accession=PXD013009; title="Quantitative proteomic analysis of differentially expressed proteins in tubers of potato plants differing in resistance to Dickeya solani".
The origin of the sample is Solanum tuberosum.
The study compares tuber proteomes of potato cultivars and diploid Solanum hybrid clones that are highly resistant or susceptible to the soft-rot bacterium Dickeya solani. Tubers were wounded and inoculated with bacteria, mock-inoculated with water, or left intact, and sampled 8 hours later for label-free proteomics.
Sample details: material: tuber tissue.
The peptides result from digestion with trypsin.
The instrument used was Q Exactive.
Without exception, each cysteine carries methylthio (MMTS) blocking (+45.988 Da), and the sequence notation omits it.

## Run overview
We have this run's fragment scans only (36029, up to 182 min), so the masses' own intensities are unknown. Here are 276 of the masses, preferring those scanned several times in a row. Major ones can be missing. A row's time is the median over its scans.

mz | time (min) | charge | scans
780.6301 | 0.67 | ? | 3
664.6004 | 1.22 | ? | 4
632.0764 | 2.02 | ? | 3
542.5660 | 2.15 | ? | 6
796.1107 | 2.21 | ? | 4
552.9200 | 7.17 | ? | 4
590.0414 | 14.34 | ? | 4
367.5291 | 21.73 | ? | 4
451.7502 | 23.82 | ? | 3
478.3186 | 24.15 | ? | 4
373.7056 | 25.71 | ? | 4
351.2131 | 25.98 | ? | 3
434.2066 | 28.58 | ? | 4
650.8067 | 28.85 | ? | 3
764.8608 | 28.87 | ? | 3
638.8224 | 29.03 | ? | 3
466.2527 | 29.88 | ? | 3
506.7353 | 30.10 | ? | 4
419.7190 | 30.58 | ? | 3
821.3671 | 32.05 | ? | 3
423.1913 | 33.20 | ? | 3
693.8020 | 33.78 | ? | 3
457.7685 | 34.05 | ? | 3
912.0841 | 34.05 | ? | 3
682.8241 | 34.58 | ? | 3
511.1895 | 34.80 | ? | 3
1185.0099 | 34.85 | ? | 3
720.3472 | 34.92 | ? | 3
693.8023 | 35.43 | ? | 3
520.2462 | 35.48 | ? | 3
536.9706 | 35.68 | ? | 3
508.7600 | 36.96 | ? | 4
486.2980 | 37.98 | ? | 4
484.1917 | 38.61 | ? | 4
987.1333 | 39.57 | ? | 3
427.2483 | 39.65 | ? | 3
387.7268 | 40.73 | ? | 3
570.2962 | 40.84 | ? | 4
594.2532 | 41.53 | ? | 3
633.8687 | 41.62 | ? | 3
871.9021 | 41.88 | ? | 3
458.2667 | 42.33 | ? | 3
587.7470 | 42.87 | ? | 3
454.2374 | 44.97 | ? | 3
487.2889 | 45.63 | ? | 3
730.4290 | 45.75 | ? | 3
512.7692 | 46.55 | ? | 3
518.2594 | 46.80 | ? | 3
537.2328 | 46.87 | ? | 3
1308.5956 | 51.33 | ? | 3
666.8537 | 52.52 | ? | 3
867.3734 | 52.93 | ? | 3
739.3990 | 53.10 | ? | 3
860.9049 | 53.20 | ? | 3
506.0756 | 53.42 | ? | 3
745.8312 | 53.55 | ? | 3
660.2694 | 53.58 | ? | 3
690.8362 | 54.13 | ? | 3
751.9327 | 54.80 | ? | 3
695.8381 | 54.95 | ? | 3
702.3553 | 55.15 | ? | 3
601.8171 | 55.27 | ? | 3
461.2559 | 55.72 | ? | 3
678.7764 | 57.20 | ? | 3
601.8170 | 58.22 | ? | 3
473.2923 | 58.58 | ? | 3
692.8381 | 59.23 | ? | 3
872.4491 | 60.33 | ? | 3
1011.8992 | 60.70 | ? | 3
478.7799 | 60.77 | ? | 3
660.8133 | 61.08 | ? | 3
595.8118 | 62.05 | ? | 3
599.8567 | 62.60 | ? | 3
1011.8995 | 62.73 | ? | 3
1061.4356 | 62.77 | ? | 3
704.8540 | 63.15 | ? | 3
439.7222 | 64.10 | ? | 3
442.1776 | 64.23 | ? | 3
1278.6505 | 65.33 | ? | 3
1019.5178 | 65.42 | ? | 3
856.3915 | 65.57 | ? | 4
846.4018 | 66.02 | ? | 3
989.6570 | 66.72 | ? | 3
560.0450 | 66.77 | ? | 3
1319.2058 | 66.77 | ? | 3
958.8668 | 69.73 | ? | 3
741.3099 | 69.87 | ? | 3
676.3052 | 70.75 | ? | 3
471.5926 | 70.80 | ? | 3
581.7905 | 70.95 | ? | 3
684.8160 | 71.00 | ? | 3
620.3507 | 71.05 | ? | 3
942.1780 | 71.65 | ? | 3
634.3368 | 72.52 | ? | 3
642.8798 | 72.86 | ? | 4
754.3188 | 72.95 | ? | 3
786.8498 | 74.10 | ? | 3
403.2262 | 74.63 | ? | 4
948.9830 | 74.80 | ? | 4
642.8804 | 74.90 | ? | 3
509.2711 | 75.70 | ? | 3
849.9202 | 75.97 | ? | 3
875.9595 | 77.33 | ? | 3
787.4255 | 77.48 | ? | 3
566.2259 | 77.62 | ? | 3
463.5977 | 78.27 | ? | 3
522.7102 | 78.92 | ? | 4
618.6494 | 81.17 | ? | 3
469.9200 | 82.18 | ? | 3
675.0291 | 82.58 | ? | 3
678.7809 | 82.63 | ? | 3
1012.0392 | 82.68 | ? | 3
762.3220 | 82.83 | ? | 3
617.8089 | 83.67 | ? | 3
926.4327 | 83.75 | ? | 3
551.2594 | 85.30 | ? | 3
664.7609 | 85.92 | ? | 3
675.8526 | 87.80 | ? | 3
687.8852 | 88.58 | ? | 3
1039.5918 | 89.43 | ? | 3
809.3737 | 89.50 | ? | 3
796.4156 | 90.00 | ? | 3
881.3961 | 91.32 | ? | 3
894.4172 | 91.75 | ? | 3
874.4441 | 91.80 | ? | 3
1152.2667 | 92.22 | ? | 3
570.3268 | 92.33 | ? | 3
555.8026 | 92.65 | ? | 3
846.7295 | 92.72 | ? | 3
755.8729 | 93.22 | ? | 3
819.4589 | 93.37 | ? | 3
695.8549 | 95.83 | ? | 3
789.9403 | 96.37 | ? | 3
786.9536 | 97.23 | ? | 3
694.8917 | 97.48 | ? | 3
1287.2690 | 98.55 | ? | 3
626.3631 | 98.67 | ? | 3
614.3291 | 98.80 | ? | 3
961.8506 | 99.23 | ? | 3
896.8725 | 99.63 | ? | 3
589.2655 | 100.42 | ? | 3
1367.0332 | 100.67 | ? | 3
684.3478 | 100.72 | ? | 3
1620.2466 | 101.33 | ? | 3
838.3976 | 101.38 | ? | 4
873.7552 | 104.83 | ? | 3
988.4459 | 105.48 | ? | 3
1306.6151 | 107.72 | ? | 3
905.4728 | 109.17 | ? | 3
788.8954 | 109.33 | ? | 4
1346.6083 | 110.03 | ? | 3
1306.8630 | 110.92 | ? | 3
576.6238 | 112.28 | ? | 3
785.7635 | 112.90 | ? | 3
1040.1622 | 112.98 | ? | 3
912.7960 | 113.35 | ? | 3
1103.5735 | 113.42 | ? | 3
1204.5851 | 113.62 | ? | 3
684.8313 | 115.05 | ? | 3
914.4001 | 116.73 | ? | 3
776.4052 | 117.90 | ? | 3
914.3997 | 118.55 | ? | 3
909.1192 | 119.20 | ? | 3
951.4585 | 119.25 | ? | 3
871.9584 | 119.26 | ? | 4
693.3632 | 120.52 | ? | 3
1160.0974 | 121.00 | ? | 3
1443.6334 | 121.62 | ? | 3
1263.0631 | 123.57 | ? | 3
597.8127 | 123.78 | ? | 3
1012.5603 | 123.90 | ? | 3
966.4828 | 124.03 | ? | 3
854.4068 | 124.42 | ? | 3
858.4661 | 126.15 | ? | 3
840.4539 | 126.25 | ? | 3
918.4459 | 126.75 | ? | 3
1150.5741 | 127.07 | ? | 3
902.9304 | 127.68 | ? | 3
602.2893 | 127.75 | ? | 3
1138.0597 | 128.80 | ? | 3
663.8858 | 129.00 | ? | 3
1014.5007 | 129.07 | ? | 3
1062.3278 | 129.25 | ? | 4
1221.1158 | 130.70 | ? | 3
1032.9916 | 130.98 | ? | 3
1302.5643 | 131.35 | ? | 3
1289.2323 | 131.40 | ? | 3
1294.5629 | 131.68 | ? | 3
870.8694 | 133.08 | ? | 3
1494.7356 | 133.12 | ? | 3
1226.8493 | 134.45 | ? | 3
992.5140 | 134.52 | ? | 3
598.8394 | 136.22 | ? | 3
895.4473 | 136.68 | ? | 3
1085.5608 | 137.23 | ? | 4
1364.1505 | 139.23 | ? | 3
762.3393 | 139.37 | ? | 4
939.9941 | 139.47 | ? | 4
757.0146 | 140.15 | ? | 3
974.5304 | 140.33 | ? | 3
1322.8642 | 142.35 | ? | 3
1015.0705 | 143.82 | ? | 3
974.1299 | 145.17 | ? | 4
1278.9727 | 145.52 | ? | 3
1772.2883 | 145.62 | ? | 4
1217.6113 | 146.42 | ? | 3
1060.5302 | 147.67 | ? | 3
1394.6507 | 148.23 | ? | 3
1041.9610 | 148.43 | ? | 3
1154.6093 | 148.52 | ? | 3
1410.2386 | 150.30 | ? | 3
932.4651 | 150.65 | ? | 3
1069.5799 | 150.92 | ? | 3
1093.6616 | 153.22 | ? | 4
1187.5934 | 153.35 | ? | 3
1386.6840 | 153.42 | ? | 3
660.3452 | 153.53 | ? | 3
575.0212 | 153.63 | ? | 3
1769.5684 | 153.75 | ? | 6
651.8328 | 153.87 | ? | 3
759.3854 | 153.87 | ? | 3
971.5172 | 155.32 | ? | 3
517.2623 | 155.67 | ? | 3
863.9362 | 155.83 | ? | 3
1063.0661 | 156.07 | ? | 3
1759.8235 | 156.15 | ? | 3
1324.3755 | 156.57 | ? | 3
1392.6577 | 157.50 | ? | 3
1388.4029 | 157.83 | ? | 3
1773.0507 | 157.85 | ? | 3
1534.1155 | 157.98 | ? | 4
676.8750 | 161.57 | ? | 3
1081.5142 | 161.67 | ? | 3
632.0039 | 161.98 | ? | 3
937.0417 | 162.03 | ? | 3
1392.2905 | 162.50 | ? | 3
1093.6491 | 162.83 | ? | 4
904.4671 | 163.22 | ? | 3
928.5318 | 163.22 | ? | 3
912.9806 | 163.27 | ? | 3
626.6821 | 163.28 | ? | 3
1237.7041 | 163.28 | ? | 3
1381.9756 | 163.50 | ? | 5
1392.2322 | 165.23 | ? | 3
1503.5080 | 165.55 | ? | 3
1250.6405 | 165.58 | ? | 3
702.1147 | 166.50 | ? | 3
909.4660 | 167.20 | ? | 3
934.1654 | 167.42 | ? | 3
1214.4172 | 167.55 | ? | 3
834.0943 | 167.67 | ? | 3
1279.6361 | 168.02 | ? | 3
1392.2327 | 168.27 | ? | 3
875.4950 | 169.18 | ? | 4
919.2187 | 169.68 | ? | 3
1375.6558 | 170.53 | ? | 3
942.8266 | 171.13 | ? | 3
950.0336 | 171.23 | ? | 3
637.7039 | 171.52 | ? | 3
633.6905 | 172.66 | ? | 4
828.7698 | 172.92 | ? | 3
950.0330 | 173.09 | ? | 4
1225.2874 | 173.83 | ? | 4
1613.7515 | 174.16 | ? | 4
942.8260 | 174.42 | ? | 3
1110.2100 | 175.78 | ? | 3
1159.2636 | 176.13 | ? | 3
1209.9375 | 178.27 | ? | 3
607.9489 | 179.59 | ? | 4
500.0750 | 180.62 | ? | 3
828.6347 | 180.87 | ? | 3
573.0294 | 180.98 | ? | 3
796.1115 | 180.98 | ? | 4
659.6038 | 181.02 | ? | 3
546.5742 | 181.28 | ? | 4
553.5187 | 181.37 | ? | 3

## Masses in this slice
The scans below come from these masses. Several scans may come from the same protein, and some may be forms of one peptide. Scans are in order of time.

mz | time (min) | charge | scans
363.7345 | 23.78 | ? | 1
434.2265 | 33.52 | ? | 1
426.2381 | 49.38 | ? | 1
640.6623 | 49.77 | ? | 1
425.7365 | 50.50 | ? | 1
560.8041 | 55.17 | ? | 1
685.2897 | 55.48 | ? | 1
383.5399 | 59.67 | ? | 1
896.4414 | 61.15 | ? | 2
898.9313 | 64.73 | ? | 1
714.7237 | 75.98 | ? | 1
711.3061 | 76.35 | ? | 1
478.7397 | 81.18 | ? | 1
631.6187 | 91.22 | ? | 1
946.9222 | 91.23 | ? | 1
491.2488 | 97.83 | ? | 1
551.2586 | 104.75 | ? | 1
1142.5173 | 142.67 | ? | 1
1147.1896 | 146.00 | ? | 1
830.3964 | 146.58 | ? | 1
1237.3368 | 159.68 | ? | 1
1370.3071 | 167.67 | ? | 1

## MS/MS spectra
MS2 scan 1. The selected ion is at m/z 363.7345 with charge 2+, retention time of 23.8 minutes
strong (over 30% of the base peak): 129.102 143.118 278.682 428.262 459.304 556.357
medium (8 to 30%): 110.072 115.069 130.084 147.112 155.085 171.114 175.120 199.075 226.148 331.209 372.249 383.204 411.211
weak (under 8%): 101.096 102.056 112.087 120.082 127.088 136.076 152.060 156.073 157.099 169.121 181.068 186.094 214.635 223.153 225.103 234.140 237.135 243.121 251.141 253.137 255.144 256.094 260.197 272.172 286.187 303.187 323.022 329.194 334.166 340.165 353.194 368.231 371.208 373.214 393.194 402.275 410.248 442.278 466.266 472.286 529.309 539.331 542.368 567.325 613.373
Putative peptide: GIPGVRK
Posterior probability: 60%
From: Aminotransferase class I/classII large domain-containing protein (KY290_000238, A0ABQ7WIR2), if the peptide is right
Peak identities:
- y1 +K, 147.112
- y4 +GVR, 459.304
- y5 +P, 556.357
- y5(2+), 278.682
- b2 +GI, 171.114
- y1-H2O, 129.102
- y1-NH3, 130.084
- y2-NH3, 286.187
- y4-NH3, 442.278
- y5-NH3, 539.331
- a2, 143.118
- int(GV), 157.099
- int(PGVR), 410.248
- immonium R-NH3, 112.087

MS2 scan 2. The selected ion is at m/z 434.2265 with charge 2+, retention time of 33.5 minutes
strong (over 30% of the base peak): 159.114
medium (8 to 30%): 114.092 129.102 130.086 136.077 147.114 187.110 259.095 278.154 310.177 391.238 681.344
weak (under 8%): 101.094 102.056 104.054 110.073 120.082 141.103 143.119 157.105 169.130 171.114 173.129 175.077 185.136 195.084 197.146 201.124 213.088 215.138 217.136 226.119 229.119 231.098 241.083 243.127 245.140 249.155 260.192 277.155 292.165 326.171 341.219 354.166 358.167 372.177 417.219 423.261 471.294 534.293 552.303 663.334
Putative peptide: SVEEIYK
Posterior probability: 98%
From: Aminotransferase class I/classII large domain-containing protein (KY290_000238, A0ABQ7WIR2)
Peak identities:
- y1 +K, 147.114
- y2 +Y, 310.177
- y3 +I, 423.261
- y4 +E, 552.303
- y5 +E, 681.344
- b2 +SV, 187.110
- y1-H2O, 129.102
- y1-NH3, 130.086
- y2-H2O, 292.165
- y4-H2O, 534.293
- y5-H2O, 663.334
- a2, 159.114
- int(VE-CO), 201.124
- int(VE), 229.119
- int(EE-CO), 231.098
- int(EE-H2O), 241.083
- int(EE), 259.095
- int(IY), 277.155
- int(EEI-H2O), 354.166
- int(EEI), 372.177
- immonium E, 102.056
- immonium Y, 136.077

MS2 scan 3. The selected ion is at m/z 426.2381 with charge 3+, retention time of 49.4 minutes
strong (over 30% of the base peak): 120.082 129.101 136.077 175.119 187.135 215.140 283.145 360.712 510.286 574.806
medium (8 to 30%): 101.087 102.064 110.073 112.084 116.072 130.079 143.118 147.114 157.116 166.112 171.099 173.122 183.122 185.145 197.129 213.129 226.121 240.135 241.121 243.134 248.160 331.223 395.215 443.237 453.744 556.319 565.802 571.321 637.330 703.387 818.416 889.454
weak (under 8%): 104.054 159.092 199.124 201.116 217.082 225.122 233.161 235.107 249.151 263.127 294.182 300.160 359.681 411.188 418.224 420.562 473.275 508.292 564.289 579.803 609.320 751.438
Putative peptide: KEIADFIERR
Posterior probability: 99%
From: Aminotransferase class I/classII large domain-containing protein (KY290_000238, A0ABQ7WIR2)
Peak identities:
- y1 +R, 175.119
- y2 +R, 331.223
- y2(2+), 166.112
- y5(2+) +FIE, 360.712
- y6(2+) +D, 418.224
- y7(2+) +A, 453.744
- y8(2+) +I, 510.286
- y9(2+) +E, 574.806
- y3-NH3, 443.237
- y4-NH3, 556.319
- y5-NH3, 703.387
- y6-NH3, 818.416
- y7-NH3, 889.454
- y9-H2O(2+), 565.802
- b2-H2O, 240.135
- b2-NH3, 241.121
- p-NH3(3+), 420.562
- immonium F, 120.082

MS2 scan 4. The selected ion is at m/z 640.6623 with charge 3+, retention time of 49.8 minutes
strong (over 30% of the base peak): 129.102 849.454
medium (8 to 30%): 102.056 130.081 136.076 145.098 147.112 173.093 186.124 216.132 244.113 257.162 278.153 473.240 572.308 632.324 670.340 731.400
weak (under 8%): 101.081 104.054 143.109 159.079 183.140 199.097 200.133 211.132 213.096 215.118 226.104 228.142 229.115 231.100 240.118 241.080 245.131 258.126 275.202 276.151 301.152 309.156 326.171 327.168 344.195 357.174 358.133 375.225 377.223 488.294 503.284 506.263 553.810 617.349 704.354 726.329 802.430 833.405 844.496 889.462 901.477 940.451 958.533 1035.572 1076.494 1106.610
Putative peptide: (ac)-SSKPLDYENLNENVKK
Posterior probability: 90%
From: Aminotransferase class I/classII large domain-containing protein (KY290_000238, A0ABQ7WIR2)
Peak identities:
- y1 +K, 147.112
- y6, 731.400
- y7 +L, 844.496
- y8 +N, 958.533
- b3(2+) +(ac)-SSK, 173.093
- b6 +PLD, 670.340
- b7 +Y, 833.405
- b9 +EN, 1076.494
- y1-H2O, 129.102
- b3-H2O, 327.168
- a1, 102.056
- int(PLD), 326.171
- immonium Y, 136.076
Looks chimeric with: TAAGKPFVEVMK (2+, m/z 639.35): y2 278.153, b4 301.152, y3 377.223, y4 506.263, y7 849.454, b9 901.477

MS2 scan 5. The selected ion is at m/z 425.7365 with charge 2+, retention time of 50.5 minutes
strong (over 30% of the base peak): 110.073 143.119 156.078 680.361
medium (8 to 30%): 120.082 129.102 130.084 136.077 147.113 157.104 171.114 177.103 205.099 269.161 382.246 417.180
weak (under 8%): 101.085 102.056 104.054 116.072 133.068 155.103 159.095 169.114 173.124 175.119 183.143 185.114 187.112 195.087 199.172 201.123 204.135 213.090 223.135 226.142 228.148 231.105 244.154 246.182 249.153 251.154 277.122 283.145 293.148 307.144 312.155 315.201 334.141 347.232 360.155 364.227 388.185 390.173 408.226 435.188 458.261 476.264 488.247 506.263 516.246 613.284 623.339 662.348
Putative peptide: GIGFETVK
Posterior probability: 99%
From: Short-chain dehydrogenase/reductase (KY290_009527, A0ABQ7WBH8)
Peak identities:
- y1 +K, 147.113
- y2 +V, 246.182
- y3 +T, 347.232
- y4 +E, 476.264
- y5 +F, 623.339
- y6 +G, 680.361
- b2 +GI, 171.114
- y1-H2O, 129.102
- y1-NH3, 130.084
- y4-H2O, 458.261
- y6-H2O, 662.348
- a2, 143.119
- int(GFE), 334.141
- int(GFET), 435.188
- immonium E, 102.056
- immonium F, 120.082

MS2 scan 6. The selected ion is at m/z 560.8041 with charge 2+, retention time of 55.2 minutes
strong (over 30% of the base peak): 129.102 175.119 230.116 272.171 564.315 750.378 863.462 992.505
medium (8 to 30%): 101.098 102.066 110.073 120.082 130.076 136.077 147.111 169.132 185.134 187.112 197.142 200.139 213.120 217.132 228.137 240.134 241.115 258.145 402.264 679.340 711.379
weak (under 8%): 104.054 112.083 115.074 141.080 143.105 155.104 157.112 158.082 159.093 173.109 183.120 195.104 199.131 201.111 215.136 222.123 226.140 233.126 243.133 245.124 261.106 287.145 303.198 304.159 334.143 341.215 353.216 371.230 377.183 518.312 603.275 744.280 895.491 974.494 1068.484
Putative peptide: KEIADFIER
Posterior probability: 99%
From: Aminotransferase class I/classII large domain-containing protein (KY290_000238, A0ABQ7WIR2)
Peak identities:
- y1 +R, 175.119
- y2 +E, 304.159
- y4 +FI, 564.315
- y5 +D, 679.340
- y6 +A, 750.378
- y7 +I, 863.462
- y8 +E, 992.505
- b2 +KE, 258.145
- b3 +I, 371.230
- y8-H2O, 974.494
- b2-H2O, 240.134
- b2-NH3, 241.115
- b3-H2O, 353.216
- immonium F, 120.082

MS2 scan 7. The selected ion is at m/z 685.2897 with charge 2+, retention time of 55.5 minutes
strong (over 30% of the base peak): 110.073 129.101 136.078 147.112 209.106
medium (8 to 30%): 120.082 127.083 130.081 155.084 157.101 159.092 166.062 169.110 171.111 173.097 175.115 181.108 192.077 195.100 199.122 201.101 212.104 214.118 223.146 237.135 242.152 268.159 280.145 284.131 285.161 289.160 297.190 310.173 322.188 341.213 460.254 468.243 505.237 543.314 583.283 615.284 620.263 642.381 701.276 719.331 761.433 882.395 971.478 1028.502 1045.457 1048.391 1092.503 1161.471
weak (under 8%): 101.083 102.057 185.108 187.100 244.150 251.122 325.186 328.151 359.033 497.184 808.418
Putative peptide: AHIMTDGFNSCK
Posterior probability: 90%
From: Aminotransferase class I/classII large domain-containing protein (KY290_000238, A0ABQ7WIR2)
Peak identities:
- y1 +K, 147.112
- y4 +NSC, 497.184
- y6 +GF, 701.276
- y9 +MTD, 1048.391
- y10 +I, 1161.471
- b2 +AH, 209.106
- b3 +I, 322.188
- a2, 181.108
- immonium H, 110.073
- immonium F, 120.082

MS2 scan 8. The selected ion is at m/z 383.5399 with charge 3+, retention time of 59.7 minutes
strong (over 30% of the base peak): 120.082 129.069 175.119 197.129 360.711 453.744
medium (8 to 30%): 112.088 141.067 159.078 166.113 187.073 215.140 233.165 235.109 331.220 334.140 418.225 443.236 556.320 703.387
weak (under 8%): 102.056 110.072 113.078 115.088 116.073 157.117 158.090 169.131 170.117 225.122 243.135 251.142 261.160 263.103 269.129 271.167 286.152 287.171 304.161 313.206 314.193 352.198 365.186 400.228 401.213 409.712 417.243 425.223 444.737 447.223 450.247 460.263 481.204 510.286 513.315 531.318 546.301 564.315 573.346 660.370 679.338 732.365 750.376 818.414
Against scan 3, the neutral mass is about 128.09 Da lighter. The peaks in common include that scan's y1, y2, y2(2+), y5(2+), y6(2+), y7(2+) and y8(2+).
Putative peptide: EIADFIERR
Posterior probability: 99%
From: Aminotransferase class I/classII large domain-containing protein (KY290_000238, A0ABQ7WIR2)
Peak identities:
- y1 +R, 175.119
- y2 +R, 331.220
- y2(2+), 166.113
- y3 +E, 460.263
- y4 +I, 573.346
- y5(2+) +F, 360.711
- y6(2+) +D, 418.225
- y7(2+) +A, 453.744
- y8(2+) +I, 510.286
- b2 +EI, 243.135
- y1-NH3, 158.090
- y2-NH3, 314.193
- y3-NH3, 443.236
- y4-NH3, 556.320
- y5-NH3, 703.387
- y5-NH3(2+), 352.198
- y6-NH3, 818.414
- y6-NH3(2+), 409.712
- y7-H2O(2+), 444.737
- b2-H2O, 225.122
- a1, 102.056
- a2, 215.140
- int(AD-CO), 159.078
- int(AD), 187.073
- int(FI-CO), 233.165
- int(DF-CO), 235.109
- int(FI), 261.160
- int(DF), 263.103
- int(ER), 286.152
- int(ADF), 334.140
- int(IADF), 447.223
- int(FIER), 546.301
- immonium R-NH3, 112.088
- immonium F, 120.082

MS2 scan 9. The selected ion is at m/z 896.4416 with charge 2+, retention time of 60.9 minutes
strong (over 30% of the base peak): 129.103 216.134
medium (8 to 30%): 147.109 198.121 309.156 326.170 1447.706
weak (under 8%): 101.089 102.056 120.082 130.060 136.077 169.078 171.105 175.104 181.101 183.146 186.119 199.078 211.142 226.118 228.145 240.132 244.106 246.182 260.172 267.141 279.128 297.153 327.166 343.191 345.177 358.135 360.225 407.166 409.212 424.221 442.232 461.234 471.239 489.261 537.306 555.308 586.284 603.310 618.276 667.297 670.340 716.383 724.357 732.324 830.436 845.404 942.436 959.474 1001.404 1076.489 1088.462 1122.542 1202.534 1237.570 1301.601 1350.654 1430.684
Compared with scan 4, the neutral mass is about 128.10 Da lighter. Recurring here: scan 4's b6 and b9. Shifted by that mass: scan 4's y6 to 603.310 (y5 here), y8 to 830.436 (y7 here).
Putative peptide: (ac)-SSKPLDYENLNENVK
Posterior probability: 99%
From: Aminotransferase class I/classII large domain-containing protein (KY290_000238, A0ABQ7WIR2)
Peak identities:
- y2 +VK, 246.182
- y3 +N, 360.225
- y5 +NE, 603.310
- y7 +NL, 830.436
- y8 +E, 959.474
- y9 +Y, 1122.542
- y10 +D, 1237.570
- y11 +L, 1350.654
- y12 +P, 1447.706
- y12(2+), 724.357
- b3 +(ac)-SSK, 345.177
- b4 +P, 442.232
- b5 +L, 555.308
- b6 +D, 670.340
- b9 +YEN, 1076.489
- y1-H2O, 129.103
- y5-NH3, 586.284
- y8-H2O(2+), 471.239
- y12-NH3, 1430.684
- b3-H2O, 327.166
- b4-H2O, 424.221
- b5-H2O, 537.306
- a1, 102.056
- int(PLD), 326.170
- int(NEN), 358.135
- int(PLDYE), 618.276
- int(PLDYEN), 732.324
- immonium Y, 136.077

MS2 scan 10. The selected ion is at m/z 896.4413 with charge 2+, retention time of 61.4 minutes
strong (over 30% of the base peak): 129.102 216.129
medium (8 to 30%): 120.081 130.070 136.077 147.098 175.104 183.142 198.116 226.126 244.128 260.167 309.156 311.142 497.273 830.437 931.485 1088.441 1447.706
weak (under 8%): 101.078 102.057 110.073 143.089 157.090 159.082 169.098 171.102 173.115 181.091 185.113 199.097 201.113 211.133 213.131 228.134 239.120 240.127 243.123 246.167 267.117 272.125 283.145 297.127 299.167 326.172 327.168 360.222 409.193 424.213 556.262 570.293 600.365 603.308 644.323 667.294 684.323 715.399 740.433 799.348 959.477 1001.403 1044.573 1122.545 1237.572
The same precursor as scan 9. Shared peaks include scan 9's y3, y5, y7, y8, y9, y10 and y12.
Putative peptide: (ac)-SSKPLDYENLNENVK
Posterior probability: 90%
From: Aminotransferase class I/classII large domain-containing protein (KY290_000238, A0ABQ7WIR2)
Peak identities:
- y3 +NVK, 360.222
- y5 +NE, 603.308
- y7 +NL, 830.437
- y8 +E, 959.477
- y9 +Y, 1122.545
- y10 +D, 1237.572
- y12 +PL, 1447.706
- y1-H2O, 129.102
- b3-H2O, 327.168
- b4-H2O, 424.213
- a1, 102.057
- immonium Y, 136.077

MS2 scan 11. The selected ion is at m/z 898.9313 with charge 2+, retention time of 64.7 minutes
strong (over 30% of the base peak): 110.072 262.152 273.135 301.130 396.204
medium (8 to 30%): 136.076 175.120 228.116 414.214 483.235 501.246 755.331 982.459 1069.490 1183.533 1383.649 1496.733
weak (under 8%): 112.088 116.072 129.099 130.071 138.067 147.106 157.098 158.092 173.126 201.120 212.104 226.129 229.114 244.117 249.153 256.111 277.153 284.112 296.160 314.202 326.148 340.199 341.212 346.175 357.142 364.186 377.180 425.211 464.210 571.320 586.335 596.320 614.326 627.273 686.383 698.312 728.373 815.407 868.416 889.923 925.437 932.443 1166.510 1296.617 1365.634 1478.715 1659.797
Putative peptide: HYLSLNSGGLGAYSDSR
Posterior probability: 99%
From: Aminotransferase class I/classII large domain-containing protein (KY290_000238, A0ABQ7WIR2)
Peak identities:
- y1 +R, 175.120
- y2 +S, 262.152
- y3 +D, 377.180
- y4 +S, 464.210
- y5 +Y, 627.273
- y6 +A, 698.312
- y7 +G, 755.331
- y8 +L, 868.416
- y9 +G, 925.437
- y10 +G, 982.459
- y11 +S, 1069.490
- y12 +N, 1183.533
- y13 +L, 1296.617
- y14 +S, 1383.649
- y15 +L, 1496.733
- y16 +Y, 1659.797
- b2 +HY, 301.130
- b3 +L, 414.214
- b4 +S, 501.246
- b5 +L, 614.326
- b6 +N, 728.373
- b7 +S, 815.407
- y1-NH3, 158.092
- y12-NH3, 1166.510
- y14-H2O, 1365.634
- y15-H2O, 1478.715
- b3-H2O, 396.204
- b4-H2O, 483.235
- b5-H2O, 596.320
- a2, 273.135
- a5, 586.335
- p-H2O(2+), 889.923
- int(YL), 277.153
- int(YLS-H2O), 346.175
- int(YLS), 364.186
- immonium H, 110.072
- immonium R-NH3, 112.088
- immonium Y, 136.076

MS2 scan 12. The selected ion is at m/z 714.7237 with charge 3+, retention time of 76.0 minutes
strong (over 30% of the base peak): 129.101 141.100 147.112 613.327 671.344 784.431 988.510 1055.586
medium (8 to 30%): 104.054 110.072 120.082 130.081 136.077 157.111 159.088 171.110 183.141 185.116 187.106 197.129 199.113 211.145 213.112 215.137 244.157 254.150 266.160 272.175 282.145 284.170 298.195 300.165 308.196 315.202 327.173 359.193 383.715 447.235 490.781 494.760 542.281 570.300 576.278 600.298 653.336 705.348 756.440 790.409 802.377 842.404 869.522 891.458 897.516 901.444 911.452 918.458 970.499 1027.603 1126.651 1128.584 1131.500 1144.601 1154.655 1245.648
Putative peptide: RALNDTIITGVPTTIEYHK
Posterior probability: 99%
From: Acetyl-CoA carboxylase (KY290_003699, A0ABQ7WTN3)
Peak identities:
- y1 +K, 147.112
- y2 +H, 284.170
- y3 +Y, 447.235
- y4 +E, 576.278
- y6 +TI, 790.409
- y7 +T, 891.458
- y8 +P, 988.510
- y8(2+), 494.760
- y10 +GV, 1144.601
- y11 +T, 1245.648
- b5, 570.300
- b6 +T, 671.344
- b7 +I, 784.431
- b8 +I, 897.516
- b10 +TG, 1055.586
- b11 +V, 1154.655
- y1-H2O, 129.101
- y2-H2O, 266.160
- y8-H2O, 970.499
- b6-H2O, 653.336
- b6-H2O(2+), 327.173
- b7-H2O(2+), 383.715
- b9-H2O(2+), 490.781
- a7, 756.440
- a8, 869.522
- a11, 1126.651
- int(VP), 197.129
- int(GVP), 254.150
- int(PTTIE), 542.281
- int(PTTIEY), 705.348
- immonium H, 110.072
- immonium Y, 136.077

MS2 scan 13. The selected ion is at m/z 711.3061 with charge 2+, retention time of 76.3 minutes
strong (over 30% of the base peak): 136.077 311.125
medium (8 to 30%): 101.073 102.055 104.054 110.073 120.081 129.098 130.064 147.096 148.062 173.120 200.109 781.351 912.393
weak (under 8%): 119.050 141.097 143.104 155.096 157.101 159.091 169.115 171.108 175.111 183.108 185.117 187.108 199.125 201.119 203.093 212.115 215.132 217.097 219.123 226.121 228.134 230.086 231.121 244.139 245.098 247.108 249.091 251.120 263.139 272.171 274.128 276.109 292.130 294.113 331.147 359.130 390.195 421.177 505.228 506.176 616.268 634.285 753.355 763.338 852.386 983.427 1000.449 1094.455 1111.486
Putative peptide: KFNDEFMAQYE
Posterior probability: 99%
From: a variant or close relative of Aminotransferase class I/classII large domain-containing protein (KY290_000238, A0ABQ7WIR2)
Peak identities:
- y1 +E, 148.062
- y2 +Y, 311.125
- b5, 634.285
- b6 +F, 781.351
- b7 +M, 912.393
- b8 +A, 983.427
- b9 +Q, 1111.486
- y3-H2O, 421.177
- b5-H2O, 616.268
- b6-H2O, 763.338
- b9-NH3, 1094.455
- a6, 753.355
- int(QY), 292.130
- int(MAQ), 331.147
- immonium E, 102.055
- immonium M, 104.054
- immonium F, 120.081
- immonium Y, 136.077

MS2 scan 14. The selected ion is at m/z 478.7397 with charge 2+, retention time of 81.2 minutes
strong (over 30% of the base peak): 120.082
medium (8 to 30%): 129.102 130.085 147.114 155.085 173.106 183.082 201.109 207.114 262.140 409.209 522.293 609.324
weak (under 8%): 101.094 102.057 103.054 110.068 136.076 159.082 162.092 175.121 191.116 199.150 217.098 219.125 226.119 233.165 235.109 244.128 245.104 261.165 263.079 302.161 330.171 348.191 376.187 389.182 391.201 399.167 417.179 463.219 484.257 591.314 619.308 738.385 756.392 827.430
Putative peptide: EAFSLFDK
Posterior probability: 99%
From: Calmodulin-5/6/7/8 (PCM5, Q7DMN9) (or a close relative)
Peak identities:
- y1 +K, 147.114
- y2 +D, 262.140
- y3 +F, 409.209
- y4 +L, 522.293
- y5 +S, 609.324
- y6 +F, 756.392
- y7 +A, 827.430
- y1-H2O, 129.102
- y1-NH3, 130.085
- y2-H2O, 244.128
- y3-H2O, 391.201
- y5-H2O, 591.314
- y6-H2O, 738.385
- b4-H2O, 417.179
- a1, 102.057
- int(FS-CO), 207.114
- int(FS-H2O), 217.098
- int(FS), 235.109
- int(FSL), 348.191
- int(LFD), 376.187
- int(SLFD), 463.219
- immonium F, 120.082

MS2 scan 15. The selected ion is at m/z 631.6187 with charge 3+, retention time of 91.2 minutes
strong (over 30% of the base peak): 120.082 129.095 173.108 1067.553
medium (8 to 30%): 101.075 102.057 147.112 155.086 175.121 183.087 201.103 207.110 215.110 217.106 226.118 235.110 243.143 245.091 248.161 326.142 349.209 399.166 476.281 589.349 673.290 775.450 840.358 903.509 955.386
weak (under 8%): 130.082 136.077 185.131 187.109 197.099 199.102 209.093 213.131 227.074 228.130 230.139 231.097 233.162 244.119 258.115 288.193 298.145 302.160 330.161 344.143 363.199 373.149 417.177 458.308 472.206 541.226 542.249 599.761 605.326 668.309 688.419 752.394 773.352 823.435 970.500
Putative peptide: EAFSLFDKDGDGCITTK
Posterior probability: 99%
From: Calmodulin-5/6/7/8 (PCM5, Q7DMN9) (or a close relative)
Peak identities:
- y1 +K, 147.112
- y2 +T, 248.161
- y3 +T, 349.209
- y6 +GCI, 668.309
- y8 +GD, 840.358
- y9 +D, 955.386
- y10(2+) +K, 542.249
- y11(2+) +D, 599.761
- y12(2+) +F, 673.290
- y14(2+) +SL, 773.352
- y6-NH3(2+), 326.142
- b4-H2O, 417.177
- immonium F, 120.082

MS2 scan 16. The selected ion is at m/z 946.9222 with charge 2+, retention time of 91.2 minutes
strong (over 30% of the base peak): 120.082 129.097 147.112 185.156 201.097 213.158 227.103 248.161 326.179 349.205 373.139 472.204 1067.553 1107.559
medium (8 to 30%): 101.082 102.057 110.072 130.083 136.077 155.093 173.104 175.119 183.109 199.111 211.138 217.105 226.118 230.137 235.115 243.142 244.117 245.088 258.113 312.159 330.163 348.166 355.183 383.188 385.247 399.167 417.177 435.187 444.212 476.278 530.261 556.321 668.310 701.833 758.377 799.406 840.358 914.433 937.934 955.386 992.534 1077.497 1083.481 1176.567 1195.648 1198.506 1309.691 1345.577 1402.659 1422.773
Same neutral mass as scan 15, in a different charge state and at about the same time. Shared peaks include scan 15's y1, y2, y3, y6, y8 and y9.
Putative peptide: EAFSLFDKDGDGCITTK
Posterior probability: 99%
From: Calmodulin-5/6/7/8 (PCM5, Q7DMN9) (or a close relative)
Peak identities:
- y1 +K, 147.112
- y2 +T, 248.161
- y3 +T, 349.205
- y6 +GCI, 668.310
- y8 +GD, 840.358
- y9 +D, 955.386
- y10 +K, 1083.481
- y11 +D, 1198.506
- y12 +F, 1345.577
- b4, 435.187
- b4-H2O, 417.177
- b5-H2O, 530.261
- a1, 102.057
- immonium F, 120.082
Looks chimeric with: GAEDVINKPFAFELSTR (2+, m/z 947.49): y1 175.119, b5 472.204, y9 1067.553, y10 1195.648, y11 1309.691, y12 1422.773

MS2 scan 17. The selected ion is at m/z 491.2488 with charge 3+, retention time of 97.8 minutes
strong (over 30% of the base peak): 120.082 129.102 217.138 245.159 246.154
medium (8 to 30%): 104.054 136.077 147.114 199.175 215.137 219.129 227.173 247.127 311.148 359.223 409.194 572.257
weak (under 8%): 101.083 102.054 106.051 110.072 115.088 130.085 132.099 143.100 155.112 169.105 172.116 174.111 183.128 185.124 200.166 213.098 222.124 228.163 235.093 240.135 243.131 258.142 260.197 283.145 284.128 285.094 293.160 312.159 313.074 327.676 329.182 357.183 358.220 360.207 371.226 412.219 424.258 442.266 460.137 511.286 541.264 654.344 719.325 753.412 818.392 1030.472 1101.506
Putative peptide: LEKAPDVFYCLK
Posterior probability: 99%
From: Aminotransferase class I/classII large domain-containing protein (KY290_000238, A0ABQ7WIR2)
Peak identities:
- y1 +K, 147.114
- y2 +L, 260.197
- y3 +C, 409.194
- y4 +Y, 572.257
- y5 +F, 719.325
- y6 +V, 818.392
- y8 +PD, 1030.472
- y9 +A, 1101.506
- b2 +LE, 243.131
- b3 +K, 371.226
- b4 +A, 442.266
- b6 +PD, 654.344
- b6(2+), 327.676
- b7 +V, 753.412
- y1-H2O, 129.102
- y1-NH3, 130.085
- b4-H2O, 424.258
- a2, 215.137
- int(EKA), 329.182
- int(KAPD), 412.219
- int(FYC), 460.137
- immonium E, 102.054
- immonium F, 120.082
- immonium Y, 136.077

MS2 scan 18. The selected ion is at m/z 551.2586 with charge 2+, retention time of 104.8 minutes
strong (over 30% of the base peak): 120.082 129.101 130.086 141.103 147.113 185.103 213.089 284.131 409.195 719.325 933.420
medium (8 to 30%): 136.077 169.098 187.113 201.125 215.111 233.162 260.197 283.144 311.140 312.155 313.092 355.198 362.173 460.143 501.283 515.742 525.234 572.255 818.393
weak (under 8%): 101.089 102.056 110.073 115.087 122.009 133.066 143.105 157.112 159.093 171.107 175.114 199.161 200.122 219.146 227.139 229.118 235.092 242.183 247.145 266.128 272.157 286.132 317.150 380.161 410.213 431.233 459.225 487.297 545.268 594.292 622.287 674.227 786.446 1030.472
Compared with scan 17, the neutral mass is about 370.22 Da lighter. The peaks in common include scan 17's y1, y2, y3, y4, y5, y6 and y8.
Putative peptide: APDVFYCLK
Posterior probability: 99%
From: Aminotransferase class I/classII large domain-containing protein (KY290_000238, A0ABQ7WIR2)
Peak identities:
- y1 +K, 147.113
- y2 +L, 260.197
- y3 +C, 409.195
- y4 +Y, 572.255
- y5 +F, 719.325
- y6 +V, 818.393
- y7 +D, 933.420
- y8 +P, 1030.472
- y8(2+), 515.742
- b2 +AP, 169.098
- y1-H2O, 129.101
- y1-NH3, 130.086
- a2, 141.103
- int(PD), 213.089
- int(VF), 247.145
- int(FY-CO), 283.144
- int(FY), 311.140
- int(PDV), 312.155
- int(DVF), 362.173
- int(PDVF), 459.225
- int(DVFY), 525.234
- int(PDVFY), 622.287
- immonium F, 120.082
- immonium Y, 136.077

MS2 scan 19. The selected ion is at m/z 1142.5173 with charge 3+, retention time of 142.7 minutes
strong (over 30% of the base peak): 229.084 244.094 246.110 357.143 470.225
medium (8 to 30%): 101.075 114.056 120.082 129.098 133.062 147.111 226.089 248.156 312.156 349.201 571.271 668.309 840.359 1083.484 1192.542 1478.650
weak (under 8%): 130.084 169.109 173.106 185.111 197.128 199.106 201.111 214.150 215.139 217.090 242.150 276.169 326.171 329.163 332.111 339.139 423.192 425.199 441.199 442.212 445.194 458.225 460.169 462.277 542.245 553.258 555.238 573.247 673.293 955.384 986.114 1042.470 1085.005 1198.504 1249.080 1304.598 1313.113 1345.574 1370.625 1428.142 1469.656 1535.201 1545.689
Compared with scan 15, this peptide measures about 1532.70 Da heavier. Shared peaks include that scan's y1, y2, y6, y8, y9, y10(2+) and y12(2+).
Putative peptide: (ac)-ADQLTDDQISEFKEAFSLFDKDGDGCITTK
Posterior probability: 99%
From: a variant or close relative of Calmodulin-5/6/7/8 (PCM5, Q7DMN9)
Peak identities:
- y1 +K, 147.111
- y2 +T, 248.156
- y6, 668.309
- y8 +GD, 840.359
- y9 +D, 955.384
- y10 +K, 1083.484
- y10(2+), 542.245
- y11 +D, 1198.504
- y12 +F, 1345.574
- y12(2+), 673.293
- y14 +SL, 1545.689
- y21(2+), 1192.542
- y22(2+) +I, 1249.080
- y23(2+) +Q, 1313.113
- y24(2+) +D, 1370.625
- y25(2+) +D, 1428.142
- y26(2+) +T, 1478.650
- y27(2+) +L, 1535.201
- b1 +(ac)-A, 114.056
- b2 +D, 229.084
- b3 +Q, 357.143
- b4 +L, 470.225
- b5 +T, 571.271
- b9, 1042.470
- y1-NH3, 130.084
- y23-NH3(2+), 1304.598
- y26-H2O(2+), 1469.656
- b5-H2O, 553.258
- int(LT-H2O), 197.128
- int(LT), 215.139
- int(QL), 242.150
- int(DQ), 244.094
- int(FK), 276.169
- int(LTDD), 445.194
- int(DQLT), 458.225
- int(TDDQ), 460.169
- immonium F, 120.082

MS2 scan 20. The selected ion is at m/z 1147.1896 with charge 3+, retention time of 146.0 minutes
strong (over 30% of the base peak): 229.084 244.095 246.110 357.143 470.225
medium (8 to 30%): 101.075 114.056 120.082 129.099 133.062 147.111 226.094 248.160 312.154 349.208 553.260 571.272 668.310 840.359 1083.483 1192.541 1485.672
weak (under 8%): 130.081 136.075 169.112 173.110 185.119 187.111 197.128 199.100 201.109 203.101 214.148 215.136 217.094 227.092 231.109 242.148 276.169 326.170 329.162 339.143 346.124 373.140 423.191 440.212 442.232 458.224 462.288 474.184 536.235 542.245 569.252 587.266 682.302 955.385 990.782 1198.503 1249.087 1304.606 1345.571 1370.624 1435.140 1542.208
Relative to scan 15, the neutral mass is about 1546.71 Da heavier. Recurring here: that scan's y1, y2, y3, y6, y8, y9 and y10(2+).
Putative peptide: (ac)-ADQLTEDQISEFKEAFSLFDKDGDGCITTK
Posterior probability: 99%
From: Calmodulin-5/6/7/8 (PCM5, Q7DMN9)
Peak identities:
- y1 +K, 147.111
- y2 +T, 248.160
- y3 +T, 349.208
- y4 +I, 462.288
- y6 +GC, 668.310
- y8 +GD, 840.359
- y9 +D, 955.385
- y10 +K, 1083.483
- y10(2+), 542.245
- y11 +D, 1198.503
- y12 +F, 1345.571
- y21(2+), 1192.541
- y22(2+) +I, 1249.087
- y24(2+) +DQ, 1370.624
- y25(2+) +E, 1435.140
- y26(2+) +T, 1485.672
- y27(2+) +L, 1542.208
- b1 +(ac)-A, 114.056
- b2 +D, 229.084
- b3 +Q, 357.143
- b4 +L, 470.225
- b5 +T, 571.272
- y23-NH3(2+), 1304.606
- b5-H2O, 553.260
- b6-H2O, 682.302
- a4, 442.232
- int(TT), 203.101
- int(QL), 242.148
- int(DQ), 244.095
- int(FK), 276.169
- int(TED), 346.124
- int(DQLT), 458.224
- int(TEDQ), 474.184
- immonium F, 120.082

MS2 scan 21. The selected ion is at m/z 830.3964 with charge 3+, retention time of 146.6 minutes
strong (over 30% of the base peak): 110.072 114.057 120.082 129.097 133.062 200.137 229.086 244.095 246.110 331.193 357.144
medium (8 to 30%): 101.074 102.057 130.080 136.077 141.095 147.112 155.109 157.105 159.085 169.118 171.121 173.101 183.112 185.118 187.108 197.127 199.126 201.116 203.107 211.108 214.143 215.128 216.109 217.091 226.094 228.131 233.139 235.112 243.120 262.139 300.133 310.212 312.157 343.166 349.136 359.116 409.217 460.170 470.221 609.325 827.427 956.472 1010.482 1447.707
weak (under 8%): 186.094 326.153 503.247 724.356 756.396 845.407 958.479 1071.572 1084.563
Compared with scan 19, this peptide measures about 936.36 Da lighter. The peaks in common include scan 19's b1, b2, b3, b4 and y1. Shifted by that mass, divided by the ion's charge: that scan's y11 to 262.139 (y2 here), y14 to 609.325 (y5 here), y21(2+) to 724.356 (y12(2+) here), y26(2+) to 1010.482 (y17(2+) here).
Putative peptide: (ac)-ADQLTDDQISEFKEAFSLFDK
Posterior probability: 99%
From: a variant or close relative of Calmodulin-5/6/7/8 (PCM5, Q7DMN9)
Peak identities:
- y1 +K, 147.112
- y2 +D, 262.139
- y5 +SLF, 609.325
- y6 +F, 756.396
- y7 +A, 827.427
- y8 +E, 956.472
- y9 +K, 1084.563
- y12 +SEF, 1447.707
- y12(2+), 724.356
- y17(2+), 1010.482
- b1 +(ac)-A, 114.057
- b2 +D, 229.086
- b3 +Q, 357.144
- b4 +L, 470.221
- int(TDDQ), 460.170
- immonium F, 120.082

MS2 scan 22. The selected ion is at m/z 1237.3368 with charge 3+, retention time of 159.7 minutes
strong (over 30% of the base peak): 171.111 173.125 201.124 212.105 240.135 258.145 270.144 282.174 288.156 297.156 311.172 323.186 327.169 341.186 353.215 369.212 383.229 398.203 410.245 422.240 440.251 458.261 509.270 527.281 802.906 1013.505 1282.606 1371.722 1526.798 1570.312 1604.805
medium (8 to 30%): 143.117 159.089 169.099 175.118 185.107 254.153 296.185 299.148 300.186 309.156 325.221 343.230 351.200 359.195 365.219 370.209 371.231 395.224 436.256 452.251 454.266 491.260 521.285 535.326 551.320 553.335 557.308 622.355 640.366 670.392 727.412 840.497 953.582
Putative peptide: VASISLSPNVPAQIFLGLLANPPKPGDISYEQFAR
Posterior probability: 90%
From: Aminotransferase class I/classII large domain-containing protein (KY290_000238, A0ABQ7WIR2)
Peak identities:
- y1 +R, 175.118
- y4 +QFA, 521.285
- y8, 1013.505
- y11 +PGD, 1282.606
- y14 +PPK, 1604.805
- y14(2+), 802.906
- y25(2+), 1371.722
- y28(2+) +PNV, 1526.798
- y29(2+) +S, 1570.312
- b2 +VA, 171.111
- b3 +S, 258.145
- b4 +I, 371.231
- b5 +S, 458.261
- b3-H2O, 240.135
- b4-H2O, 353.215
- b5-H2O, 440.251
- b6-H2O, 553.335
- b7-H2O, 640.366
- a2, 143.117
- int(SIS-H2O), 270.144
- int(SIS), 288.156
- int(PAQ), 297.156
- int(NPP), 309.156
- int(PNV), 311.172
- int(SPNV), 398.203
- int(PAQIF), 557.308
- int(PAQIFL), 670.392

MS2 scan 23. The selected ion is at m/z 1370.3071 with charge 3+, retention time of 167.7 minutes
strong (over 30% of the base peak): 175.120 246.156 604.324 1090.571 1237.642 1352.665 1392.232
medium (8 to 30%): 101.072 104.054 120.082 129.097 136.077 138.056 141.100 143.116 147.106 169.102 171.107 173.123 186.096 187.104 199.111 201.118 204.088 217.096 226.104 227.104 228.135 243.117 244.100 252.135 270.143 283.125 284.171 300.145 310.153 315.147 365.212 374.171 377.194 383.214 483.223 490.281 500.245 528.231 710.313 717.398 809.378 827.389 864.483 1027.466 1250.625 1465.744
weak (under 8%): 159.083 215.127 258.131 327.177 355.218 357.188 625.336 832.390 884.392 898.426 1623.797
Putative peptide: SLGQNPTEAELQDMISEVDADQNGTIDFPEFLNLMAR
Posterior probability: 90%
From: a variant or close relative of Calmodulin-5/6/7/8 (PCM5, Q7DMN9)
Peak identities:
- y1 +R, 175.120
- y2 +A, 246.156
- y3 +M, 377.194
- y4 +L, 490.281
- y5 +N, 604.324
- y6 +L, 717.398
- y7 +F, 864.483
- y9 +PE, 1090.571
- y10 +F, 1237.642
- y11 +D, 1352.665
- y12 +I, 1465.744
- b5, 500.245
- b8 +PTE, 827.389
- b9 +A, 898.426
- b10 +E, 1027.466
- b5-NH3, 483.223
- b8-H2O, 809.378
- int(PE), 227.104
- int(LN), 228.135
- int(FPE), 374.171
- int(PTEAE), 528.231
- immonium Q, 101.072
- immonium M, 104.054
- immonium F, 120.082

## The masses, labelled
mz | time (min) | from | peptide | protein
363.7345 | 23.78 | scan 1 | GIPGVRK (uncertain) | Aminotransferase class I/classII large domain-containing protein (A0ABQ7WIR2), if the peptide is right
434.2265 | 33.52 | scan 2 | SVEEIYK | Aminotransferase class I/classII large domain-containing protein (A0ABQ7WIR2)
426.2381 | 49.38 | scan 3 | KEIADFIERR | Aminotransferase class I/classII large domain-containing protein (A0ABQ7WIR2)
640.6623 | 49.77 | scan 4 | (ac)-SSKPLDYENLNENVKK | Aminotransferase class I/classII large domain-containing protein (A0ABQ7WIR2)
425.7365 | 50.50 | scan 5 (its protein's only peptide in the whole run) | GIGFETVK | Short-chain dehydrogenase/reductase (A0ABQ7WBH8) (rests on one peptide)
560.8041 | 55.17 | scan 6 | KEIADFIER | Aminotransferase class I/classII large domain-containing protein (A0ABQ7WIR2)
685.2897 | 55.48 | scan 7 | AHIMTDGFNSCK | Aminotransferase class I/classII large domain-containing protein (A0ABQ7WIR2)
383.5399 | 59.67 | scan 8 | EIADFIERR | Aminotransferase class I/classII large domain-containing protein (A0ABQ7WIR2)
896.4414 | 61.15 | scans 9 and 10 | (ac)-SSKPLDYENLNENVK | Aminotransferase class I/classII large domain-containing protein (A0ABQ7WIR2)
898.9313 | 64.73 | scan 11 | HYLSLNSGGLGAYSDSR | Aminotransferase class I/classII large domain-containing protein (A0ABQ7WIR2)
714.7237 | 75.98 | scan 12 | RALNDTIITGVPTTIEYHK | Acetyl-CoA carboxylase (A0ABQ7WTN3)
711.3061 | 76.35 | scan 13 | KFNDEFMAQYE | a variant or close relative of Aminotransferase class I/classII large domain-containing protein (A0ABQ7WIR2)
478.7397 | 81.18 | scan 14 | EAFSLFDK | PCM5 (or a close relative)
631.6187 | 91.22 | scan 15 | EAFSLFDKDGDGCITTK | PCM5 (or a close relative)
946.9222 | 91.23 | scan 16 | EAFSLFDKDGDGCITTK | PCM5 (or a close relative)
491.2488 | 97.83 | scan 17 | LEKAPDVFYCLK | Aminotransferase class I/classII large domain-containing protein (A0ABQ7WIR2)
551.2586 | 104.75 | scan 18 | APDVFYCLK | Aminotransferase class I/classII large domain-containing protein (A0ABQ7WIR2)
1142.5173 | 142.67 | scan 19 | (ac)-ADQLTDDQISEFKEAFSLFDKDGDGCITTK | a variant or close relative of PCM5
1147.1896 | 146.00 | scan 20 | (ac)-ADQLTEDQISEFKEAFSLFDKDGDGCITTK | PCM5
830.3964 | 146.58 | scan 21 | (ac)-ADQLTDDQISEFKEAFSLFDK | a variant or close relative of PCM5
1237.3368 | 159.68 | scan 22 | VASISLSPNVPAQIFLGLLANPPKPGDISYEQFAR | Aminotransferase class I/classII large domain-containing protein (A0ABQ7WIR2)
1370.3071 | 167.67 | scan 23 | SLGQNPTEAELQDMISEVDADQNGTIDFPEFLNLMAR | a variant or close relative of PCM5

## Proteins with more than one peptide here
- Scans 2, 3, 4, 6, 7, 8, 9, 10, 11, 13, 17, 18 and 22: 12 peptides of Aminotransferase class I/classII large domain-containing protein (KY290_000238, A0ABQ7WIR2) or of its close relatives. Scan 1 may belong here too.
- Scans 14, 15, 16, 19, 20, 21 and 23: 6 peptides of Calmodulin-5/6/7/8 (PCM5, Q7DMN9) or of its close relatives.